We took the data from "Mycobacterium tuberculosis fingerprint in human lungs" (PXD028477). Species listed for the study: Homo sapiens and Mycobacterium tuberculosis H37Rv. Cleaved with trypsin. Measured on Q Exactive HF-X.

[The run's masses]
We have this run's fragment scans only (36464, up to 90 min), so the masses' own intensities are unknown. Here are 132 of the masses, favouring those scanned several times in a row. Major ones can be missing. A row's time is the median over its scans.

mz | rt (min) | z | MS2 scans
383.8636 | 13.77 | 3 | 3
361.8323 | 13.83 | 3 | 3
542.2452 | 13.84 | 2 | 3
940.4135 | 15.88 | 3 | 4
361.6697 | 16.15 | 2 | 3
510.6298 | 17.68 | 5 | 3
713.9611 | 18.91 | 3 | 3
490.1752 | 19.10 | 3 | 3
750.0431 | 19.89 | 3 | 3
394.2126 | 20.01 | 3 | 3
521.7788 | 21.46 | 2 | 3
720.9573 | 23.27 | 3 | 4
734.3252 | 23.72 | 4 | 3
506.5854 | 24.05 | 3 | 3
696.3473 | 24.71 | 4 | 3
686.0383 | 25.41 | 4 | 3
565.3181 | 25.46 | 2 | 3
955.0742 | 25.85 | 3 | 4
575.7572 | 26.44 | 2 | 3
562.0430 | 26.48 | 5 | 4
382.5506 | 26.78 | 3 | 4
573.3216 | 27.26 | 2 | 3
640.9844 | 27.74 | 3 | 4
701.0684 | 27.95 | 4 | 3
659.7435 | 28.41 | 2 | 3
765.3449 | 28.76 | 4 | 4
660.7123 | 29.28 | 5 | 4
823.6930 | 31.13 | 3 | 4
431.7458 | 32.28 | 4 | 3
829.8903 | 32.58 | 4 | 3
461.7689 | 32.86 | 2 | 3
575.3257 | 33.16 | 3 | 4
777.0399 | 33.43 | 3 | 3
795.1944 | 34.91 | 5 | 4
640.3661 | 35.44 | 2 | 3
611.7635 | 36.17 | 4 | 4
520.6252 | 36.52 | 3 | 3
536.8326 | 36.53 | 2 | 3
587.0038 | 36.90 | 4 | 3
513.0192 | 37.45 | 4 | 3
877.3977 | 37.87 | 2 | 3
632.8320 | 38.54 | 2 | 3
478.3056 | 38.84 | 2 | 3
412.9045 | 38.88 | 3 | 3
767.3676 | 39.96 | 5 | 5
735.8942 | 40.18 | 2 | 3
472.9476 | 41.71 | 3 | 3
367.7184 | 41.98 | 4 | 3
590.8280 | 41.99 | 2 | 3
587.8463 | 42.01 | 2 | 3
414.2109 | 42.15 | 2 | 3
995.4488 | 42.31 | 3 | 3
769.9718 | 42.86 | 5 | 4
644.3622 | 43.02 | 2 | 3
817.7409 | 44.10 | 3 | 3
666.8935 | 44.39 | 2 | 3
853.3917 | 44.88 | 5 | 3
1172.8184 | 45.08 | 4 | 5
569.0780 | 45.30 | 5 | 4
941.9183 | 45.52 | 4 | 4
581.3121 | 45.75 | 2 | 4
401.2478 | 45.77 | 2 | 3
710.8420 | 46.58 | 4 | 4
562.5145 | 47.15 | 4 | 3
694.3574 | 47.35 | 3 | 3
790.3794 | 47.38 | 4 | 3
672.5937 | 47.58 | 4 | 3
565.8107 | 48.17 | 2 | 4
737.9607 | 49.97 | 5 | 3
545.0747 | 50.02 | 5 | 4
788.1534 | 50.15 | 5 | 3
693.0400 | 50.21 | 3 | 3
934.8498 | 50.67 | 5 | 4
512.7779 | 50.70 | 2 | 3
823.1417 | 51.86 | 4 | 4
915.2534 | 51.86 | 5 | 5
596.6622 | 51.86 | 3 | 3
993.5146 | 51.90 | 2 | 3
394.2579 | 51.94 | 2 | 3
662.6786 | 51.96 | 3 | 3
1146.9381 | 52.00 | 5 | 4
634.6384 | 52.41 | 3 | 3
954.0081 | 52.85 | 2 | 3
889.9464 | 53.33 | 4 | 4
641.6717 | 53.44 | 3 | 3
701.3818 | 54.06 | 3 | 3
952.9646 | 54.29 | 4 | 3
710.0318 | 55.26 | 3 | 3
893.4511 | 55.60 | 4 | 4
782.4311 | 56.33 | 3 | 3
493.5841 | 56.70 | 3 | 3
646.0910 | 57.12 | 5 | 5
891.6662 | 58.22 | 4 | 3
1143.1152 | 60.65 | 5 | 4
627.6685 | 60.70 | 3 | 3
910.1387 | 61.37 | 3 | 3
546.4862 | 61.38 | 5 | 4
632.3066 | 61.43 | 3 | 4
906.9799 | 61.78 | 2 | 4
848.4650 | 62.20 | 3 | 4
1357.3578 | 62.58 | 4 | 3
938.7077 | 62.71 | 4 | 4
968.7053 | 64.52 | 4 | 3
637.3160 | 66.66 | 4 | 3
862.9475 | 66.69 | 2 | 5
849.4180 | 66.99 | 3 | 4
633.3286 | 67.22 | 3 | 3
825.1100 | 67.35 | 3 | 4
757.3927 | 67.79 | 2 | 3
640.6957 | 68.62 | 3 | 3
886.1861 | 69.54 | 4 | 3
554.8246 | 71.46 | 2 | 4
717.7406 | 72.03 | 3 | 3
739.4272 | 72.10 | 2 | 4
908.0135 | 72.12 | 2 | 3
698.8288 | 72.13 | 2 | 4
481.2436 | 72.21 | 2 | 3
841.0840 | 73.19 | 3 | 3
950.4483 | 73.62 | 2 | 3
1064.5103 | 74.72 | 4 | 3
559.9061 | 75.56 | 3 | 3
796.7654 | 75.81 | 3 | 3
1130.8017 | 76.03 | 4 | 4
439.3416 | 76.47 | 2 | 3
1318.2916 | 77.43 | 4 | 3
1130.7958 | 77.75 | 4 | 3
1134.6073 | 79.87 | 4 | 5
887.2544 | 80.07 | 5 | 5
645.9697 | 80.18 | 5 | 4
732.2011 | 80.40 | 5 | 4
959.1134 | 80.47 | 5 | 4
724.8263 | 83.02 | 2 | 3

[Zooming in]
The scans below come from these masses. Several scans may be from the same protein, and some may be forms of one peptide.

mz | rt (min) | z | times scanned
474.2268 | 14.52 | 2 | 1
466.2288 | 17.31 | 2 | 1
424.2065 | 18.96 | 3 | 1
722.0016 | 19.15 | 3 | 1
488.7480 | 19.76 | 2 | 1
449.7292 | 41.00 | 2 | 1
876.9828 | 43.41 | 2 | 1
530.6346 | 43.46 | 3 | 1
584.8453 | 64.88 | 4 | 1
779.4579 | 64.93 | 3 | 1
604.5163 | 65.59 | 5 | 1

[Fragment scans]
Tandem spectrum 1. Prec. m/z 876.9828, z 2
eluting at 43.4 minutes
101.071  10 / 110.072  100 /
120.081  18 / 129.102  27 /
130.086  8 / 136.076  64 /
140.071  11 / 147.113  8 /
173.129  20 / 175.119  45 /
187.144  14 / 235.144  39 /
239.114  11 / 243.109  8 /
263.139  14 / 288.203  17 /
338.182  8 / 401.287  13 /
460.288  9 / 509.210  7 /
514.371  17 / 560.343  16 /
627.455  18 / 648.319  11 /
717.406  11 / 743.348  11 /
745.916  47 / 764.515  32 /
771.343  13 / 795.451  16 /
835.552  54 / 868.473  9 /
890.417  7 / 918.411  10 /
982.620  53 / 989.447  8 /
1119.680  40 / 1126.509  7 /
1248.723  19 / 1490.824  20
Possible sequences:
1. YVGGQEHFAHLLILR: almost certain
Explained peaks:
m/z 101.071: imm. Q
m/z 110.072: imm. H
m/z 120.081: imm. F
m/z 136.076: imm. Y
m/z 175.119: y1
m/z 235.144: a2
m/z 243.109: int. GGQ
m/z 263.139: b2
m/z 288.203: y2
m/z 401.287: y3
m/z 514.371: y4
m/z 560.343: y9++
m/z 627.455: y5
m/z 717.406: y12++
m/z 743.348: a7
m/z 745.916: y13++
m/z 764.515: y6
m/z 771.343: b7
m/z 795.451: y14++
m/z 835.552: y7
m/z 868.473: parent-NH3++
m/z 890.417: a8
m/z 918.411: b8
m/z 982.620: y8
m/z 989.447: b9
m/z 1119.680: y9
m/z 1126.509: b10
m/z 1248.723: y10
m/z 1490.824: y13

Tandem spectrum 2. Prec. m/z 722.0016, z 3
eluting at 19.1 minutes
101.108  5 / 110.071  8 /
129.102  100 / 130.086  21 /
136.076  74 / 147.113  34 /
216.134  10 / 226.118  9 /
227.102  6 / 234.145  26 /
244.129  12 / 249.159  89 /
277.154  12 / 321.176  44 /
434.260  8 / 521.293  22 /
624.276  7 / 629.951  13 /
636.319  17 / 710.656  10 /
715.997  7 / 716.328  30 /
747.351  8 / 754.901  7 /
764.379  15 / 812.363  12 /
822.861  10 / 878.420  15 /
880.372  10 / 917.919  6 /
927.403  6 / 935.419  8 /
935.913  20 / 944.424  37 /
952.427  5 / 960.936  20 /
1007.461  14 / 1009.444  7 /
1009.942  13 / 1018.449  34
Possible sequences:
1. DTSKVM[+15.9949]N[-17.0265]HIC[+57.0215]SKQDSISSK: less likely
Explained peaks:
m/z 101.108: imm. K
m/z 110.071: imm. H
m/z 129.102: y1-H2O
m/z 130.086: y1-NH3
m/z 147.113: y1
m/z 216.134: y2-H2O
m/z 234.145: y2
m/z 321.176: y3
m/z 434.260: y4
m/z 521.293: y5
m/z 636.319: y6
m/z 715.997: parent-H2O+++
m/z 716.328: parent-NH3+++
m/z 747.351: y7-NH3
m/z 764.379: y7
m/z 1007.461: b9-H2O
m/z 1009.444: b18++
m/z 1009.942: b18++ iso1

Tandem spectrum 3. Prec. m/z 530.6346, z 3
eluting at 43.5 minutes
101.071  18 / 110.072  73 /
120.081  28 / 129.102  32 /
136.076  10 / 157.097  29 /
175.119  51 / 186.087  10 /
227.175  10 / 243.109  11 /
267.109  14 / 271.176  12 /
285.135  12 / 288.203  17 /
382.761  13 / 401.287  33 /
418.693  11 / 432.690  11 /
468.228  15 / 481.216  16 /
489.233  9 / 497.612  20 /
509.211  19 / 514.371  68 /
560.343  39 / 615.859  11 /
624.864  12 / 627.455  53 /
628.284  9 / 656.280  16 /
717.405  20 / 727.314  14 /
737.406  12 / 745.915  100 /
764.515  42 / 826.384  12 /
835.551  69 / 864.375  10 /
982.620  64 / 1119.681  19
Relative to scan 1, this peptide measures about 163.07 Da lighter. The peaks in common include that scan's y5, y6, y7, y8, y9, y9++, y12++ and y13++. Moved by the same mass: scan 1's b9 to 826.384 (b8 here).
Possible sequences:
1. VGGQEHFAHLLILR: almost certain
Explained peaks:
m/z 101.071: imm. Q
m/z 110.072: imm. H
m/z 120.081: imm. F
m/z 129.102: a2
m/z 157.097: b2
m/z 175.119: y1
m/z 186.087: int. GQ
m/z 227.175: int. LL
m/z 243.109: int. GGQ
m/z 267.109: int. EH
m/z 271.176: y2-NH3
m/z 285.135: int. HF
m/z 288.203: y2
m/z 382.761: y6++
m/z 401.287: y3
m/z 497.612: y13+++
m/z 514.371: y4
m/z 560.343: y9++
m/z 615.859: y10-H2O++
m/z 624.864: y10++
m/z 627.455: y5
m/z 717.405: y12++
m/z 737.406: y13-NH3++
m/z 745.915: y13++
m/z 764.515: y6
m/z 826.384: b8
m/z 835.551: y7
m/z 982.620: y8
m/z 1119.681: y9

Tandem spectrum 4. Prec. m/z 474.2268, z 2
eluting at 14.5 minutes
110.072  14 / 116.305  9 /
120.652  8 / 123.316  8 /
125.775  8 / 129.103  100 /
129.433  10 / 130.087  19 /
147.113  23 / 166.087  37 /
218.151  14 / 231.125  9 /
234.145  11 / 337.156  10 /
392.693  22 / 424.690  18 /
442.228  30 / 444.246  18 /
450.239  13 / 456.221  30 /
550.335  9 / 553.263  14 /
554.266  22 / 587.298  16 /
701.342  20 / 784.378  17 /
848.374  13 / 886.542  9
Possible sequences:
1. VM[+15.9949]NHICSK: almost certain
Explained peaks:
m/z 110.072: imm. H
m/z 129.103: y1-H2O
m/z 130.087: y1-NH3
m/z 147.113: y1
m/z 234.145: y2
m/z 337.156: y3
m/z 392.693: y7-CH4SO++
m/z 424.690: y7++
m/z 442.228: parent-CH4SO++
m/z 450.239: y4
m/z 587.298: y5
m/z 701.342: y6
m/z 784.378: y7-CH4SO
m/z 848.374: y7

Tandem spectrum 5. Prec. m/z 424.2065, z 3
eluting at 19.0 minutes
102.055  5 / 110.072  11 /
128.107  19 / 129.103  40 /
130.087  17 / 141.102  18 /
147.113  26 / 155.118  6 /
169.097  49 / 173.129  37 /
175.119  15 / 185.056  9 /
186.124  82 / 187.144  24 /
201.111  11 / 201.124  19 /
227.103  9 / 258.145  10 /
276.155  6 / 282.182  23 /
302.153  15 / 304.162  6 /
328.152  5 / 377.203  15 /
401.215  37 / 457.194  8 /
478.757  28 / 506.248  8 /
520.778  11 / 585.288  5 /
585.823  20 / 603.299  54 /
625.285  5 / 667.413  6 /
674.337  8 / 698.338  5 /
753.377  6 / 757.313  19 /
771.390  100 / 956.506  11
Possible sequences:
1. DS[+27.9949]ERPSGIPER: less likely
2. [+27.9949]-DSERPSGIPER: less likely
3. DSERPS[+27.9949]GIPER: less likely
Same sequence; the site is what is uncertain.
Explained peaks (best match):
m/z 102.055: imm. E
m/z 175.119: y1
m/z 201.111: y3++
m/z 304.162: y2
m/z 401.215: y3
m/z 520.778: y9++
m/z 757.313: b7

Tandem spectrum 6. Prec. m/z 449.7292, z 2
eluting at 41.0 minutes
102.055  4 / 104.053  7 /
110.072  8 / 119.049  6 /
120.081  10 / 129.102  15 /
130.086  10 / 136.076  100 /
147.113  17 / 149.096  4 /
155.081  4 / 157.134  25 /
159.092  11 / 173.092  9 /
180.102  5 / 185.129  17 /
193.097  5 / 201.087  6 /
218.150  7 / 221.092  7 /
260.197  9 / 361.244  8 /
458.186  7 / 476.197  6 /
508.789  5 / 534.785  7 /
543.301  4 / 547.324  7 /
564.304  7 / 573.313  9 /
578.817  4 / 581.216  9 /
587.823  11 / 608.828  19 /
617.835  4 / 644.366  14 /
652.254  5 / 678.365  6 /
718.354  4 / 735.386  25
Possible sequences:
1. YGMWTIK: almost certain
Explained peaks:
m/z 104.053: imm. M
m/z 129.102: y1-H2O
m/z 130.086: y1-NH3
m/z 136.076: imm. Y
m/z 147.113: y1
m/z 159.092: imm. W
m/z 193.097: a2
m/z 221.092: b2
m/z 260.197: y2
m/z 361.244: y3
m/z 476.197: int. GMWT
m/z 547.324: y4
m/z 678.365: y5
m/z 718.354: y6-NH3
m/z 735.386: y6

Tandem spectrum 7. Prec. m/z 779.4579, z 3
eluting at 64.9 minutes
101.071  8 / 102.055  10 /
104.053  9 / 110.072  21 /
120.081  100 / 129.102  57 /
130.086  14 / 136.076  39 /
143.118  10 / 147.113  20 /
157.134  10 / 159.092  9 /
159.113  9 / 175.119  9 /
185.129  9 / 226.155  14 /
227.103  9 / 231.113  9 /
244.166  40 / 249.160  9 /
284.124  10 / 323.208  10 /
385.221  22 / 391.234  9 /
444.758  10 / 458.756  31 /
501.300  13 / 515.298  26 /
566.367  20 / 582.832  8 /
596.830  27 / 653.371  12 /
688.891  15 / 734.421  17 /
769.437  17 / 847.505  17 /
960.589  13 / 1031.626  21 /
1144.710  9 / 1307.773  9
Possible sequences:
1. FGTKVVHFIYIAILSQKFPK: almost certain
Explained peaks:
m/z 101.071: imm. Q
m/z 110.072: imm. H
m/z 120.081: imm. F
m/z 129.102: y1-H2O
m/z 130.086: y1-NH3
m/z 136.076: imm. Y
m/z 147.113: y1
m/z 157.134: int. IA-CO
m/z 185.129: int. IA
m/z 226.155: y2-H2O
m/z 244.166: y2
m/z 385.221: b7++
m/z 391.234: y3
m/z 458.756: b8++
m/z 515.298: b9++
m/z 596.830: b10++
m/z 653.371: b11++
m/z 688.891: b12++
m/z 734.421: y6
m/z 769.437: b7
m/z 847.505: y7
m/z 960.589: y8
m/z 1031.626: y9
m/z 1144.710: y10
m/z 1307.773: y11

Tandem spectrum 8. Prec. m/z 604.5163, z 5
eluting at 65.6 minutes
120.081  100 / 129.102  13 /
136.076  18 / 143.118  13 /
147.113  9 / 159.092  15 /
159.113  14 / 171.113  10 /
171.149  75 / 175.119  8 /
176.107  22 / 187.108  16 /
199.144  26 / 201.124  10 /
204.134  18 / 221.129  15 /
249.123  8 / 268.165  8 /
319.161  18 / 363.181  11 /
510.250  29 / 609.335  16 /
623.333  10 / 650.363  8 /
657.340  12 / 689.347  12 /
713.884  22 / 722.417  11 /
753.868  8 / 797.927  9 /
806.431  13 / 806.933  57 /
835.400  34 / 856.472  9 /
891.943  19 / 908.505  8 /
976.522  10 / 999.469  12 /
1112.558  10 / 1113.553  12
Possible sequences:
1. FTVDRPFLFLIYEHRTSC[+57.0215]LLFMGR: highly likely
Explained peaks:
m/z 120.081: imm. F
m/z 136.076: imm. Y
m/z 175.119: y1
m/z 221.129: a2
m/z 249.123: b2
m/z 363.181: y3
m/z 510.250: y4
m/z 623.333: y5
m/z 689.347: y11++
m/z 753.868: y12++
m/z 835.400: y13++
m/z 891.943: y14++
m/z 976.522: b8

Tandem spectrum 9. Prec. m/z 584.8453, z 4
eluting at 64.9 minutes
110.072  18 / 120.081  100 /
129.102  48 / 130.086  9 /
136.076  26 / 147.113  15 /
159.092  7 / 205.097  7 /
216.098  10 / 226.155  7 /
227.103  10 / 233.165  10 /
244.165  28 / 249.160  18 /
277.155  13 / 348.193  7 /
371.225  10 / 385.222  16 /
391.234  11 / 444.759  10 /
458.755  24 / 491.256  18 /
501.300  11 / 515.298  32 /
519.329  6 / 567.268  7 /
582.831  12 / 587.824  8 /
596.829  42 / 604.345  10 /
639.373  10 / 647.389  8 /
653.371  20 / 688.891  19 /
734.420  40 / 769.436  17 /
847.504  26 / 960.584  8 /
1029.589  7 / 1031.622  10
Same neutral mass as scan 7, in a different charge state and at about the same time. Recurring here: scan 7's b12++, y1, y2, y3, y6, y7, y8 and y9.
Possible sequences:
1. FGTKVVHFIYIAILSQKFPK: almost certain
Explained peaks:
m/z 110.072: imm. H
m/z 120.081: imm. F
m/z 129.102: y1-H2O
m/z 130.086: y1-NH3
m/z 136.076: imm. Y
m/z 147.113: y1
m/z 205.097: b2
m/z 216.098: int. SQ
m/z 226.155: y2-H2O
m/z 244.165: y2
m/z 249.160: int. IY-CO
m/z 277.155: int. IY
m/z 348.193: int. YIA
m/z 385.222: b7++
m/z 391.234: y3
m/z 458.755: b8++
m/z 515.298: b9++
m/z 519.329: y4
m/z 587.824: b10-H2O++
m/z 596.829: b10++
m/z 647.389: y5
m/z 653.371: b11++
m/z 688.891: b12++
m/z 734.420: y6
m/z 769.436: b7
m/z 847.504: y7
m/z 960.584: y8
m/z 1029.589: b9
m/z 1031.622: y9

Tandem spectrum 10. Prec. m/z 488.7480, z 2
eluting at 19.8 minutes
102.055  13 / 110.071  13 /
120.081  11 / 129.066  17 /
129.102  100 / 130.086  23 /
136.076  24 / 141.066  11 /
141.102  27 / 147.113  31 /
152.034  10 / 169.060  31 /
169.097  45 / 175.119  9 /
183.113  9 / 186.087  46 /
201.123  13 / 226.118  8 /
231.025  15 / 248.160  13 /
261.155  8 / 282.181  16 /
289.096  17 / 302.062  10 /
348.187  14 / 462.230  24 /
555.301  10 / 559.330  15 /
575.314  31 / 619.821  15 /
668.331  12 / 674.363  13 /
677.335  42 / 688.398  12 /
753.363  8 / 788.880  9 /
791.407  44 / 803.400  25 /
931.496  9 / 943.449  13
Possible sequences:
1. QC[+57.0215]IINSNK: almost certain
Explained peaks:
m/z 129.102: y1-H2O
m/z 130.086: y1-NH3
m/z 147.113: y1
m/z 261.155: y2
m/z 289.096: b2
m/z 348.187: y3
m/z 462.230: y4
m/z 575.314: y5
m/z 688.398: y6

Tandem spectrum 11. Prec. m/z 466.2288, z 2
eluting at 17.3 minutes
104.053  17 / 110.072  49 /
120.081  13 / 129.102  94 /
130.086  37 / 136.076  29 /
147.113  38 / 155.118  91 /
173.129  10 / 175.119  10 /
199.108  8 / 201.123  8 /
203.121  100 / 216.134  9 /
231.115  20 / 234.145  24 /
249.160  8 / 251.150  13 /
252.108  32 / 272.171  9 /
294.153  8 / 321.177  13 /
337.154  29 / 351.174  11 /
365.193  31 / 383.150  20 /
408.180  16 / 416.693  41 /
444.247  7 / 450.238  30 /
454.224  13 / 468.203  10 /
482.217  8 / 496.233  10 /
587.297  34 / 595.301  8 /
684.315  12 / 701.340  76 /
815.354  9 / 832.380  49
Relative to scan 4, the neutral mass is about 16.00 Da lighter. Recurring here: that scan's y1, y2, y3, y4, y5 and y6. Moved by the same mass, divided by the ion's charge: that scan's y7 to 832.380, y7++ to 416.693.
Possible sequences:
1. VMNHICSK: almost certain
Explained peaks:
m/z 104.053: imm. M
m/z 110.072: imm. H
m/z 129.102: y1-H2O
m/z 130.086: y1-NH3
m/z 147.113: y1
m/z 203.121: a2
m/z 216.134: y2-H2O
m/z 231.115: b2
m/z 234.145: y2
m/z 251.150: int. HI
m/z 252.108: int. NH
m/z 294.153: y5++
m/z 337.154: y3
m/z 351.174: y6++
m/z 365.193: int. NHI
m/z 383.150: int. MNH
m/z 408.180: y7-NH3++
m/z 416.693: y7++
m/z 450.238: y4
m/z 454.224: a4
m/z 468.203: int. NHIC
m/z 482.217: b4
m/z 496.233: int. MNHI
m/z 587.297: y5
m/z 595.301: b5
m/z 684.315: y6-NH3
m/z 701.340: y6
m/z 815.354: y7-NH3
m/z 832.380: y7

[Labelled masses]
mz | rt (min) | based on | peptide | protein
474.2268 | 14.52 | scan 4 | VM[+15.9949]NHICSK | AFM
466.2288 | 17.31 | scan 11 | VMNHICSK | AFM
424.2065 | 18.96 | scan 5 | DS[+27.9949]ERPSGIPER (only a guess) | IGLV3-27 (or a close relative), if the peptide is right
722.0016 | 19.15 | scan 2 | DTSKVM[+15.9949]N[-17.0265]HIC[+57.0215]SKQDSISSK (only a guess) | AFM, if the peptide is right
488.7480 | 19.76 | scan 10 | QC[+57.0215]IINSNK | AFM
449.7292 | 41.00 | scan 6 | YGMWTIK | C5
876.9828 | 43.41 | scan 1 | YVGGQEHFAHLLILR | ORM1
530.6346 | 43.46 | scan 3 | VGGQEHFAHLLILR | ORM1
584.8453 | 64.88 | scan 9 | FGTKVVHFIYIAILSQKFPK | AFM
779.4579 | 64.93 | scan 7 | FGTKVVHFIYIAILSQKFPK | AFM
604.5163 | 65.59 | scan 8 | FTVDRPFLFLIYEHRTSC[+57.0215]LLFMGR | SERPIND1

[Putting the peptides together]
- Scans 1 and 3: 2 peptides of Alpha-1-acid glycoprotein 1 (ORM1, P02763). These scans cover residues 109-123 of its 201 residues.
- Scans 4, 7, 9, 10 and 11: 3 peptides of Afamin (AFM, P43652). These scans cover residues 230-249, 284-291 and 312-319 of its 599 residues. Scan 2 may belong here too.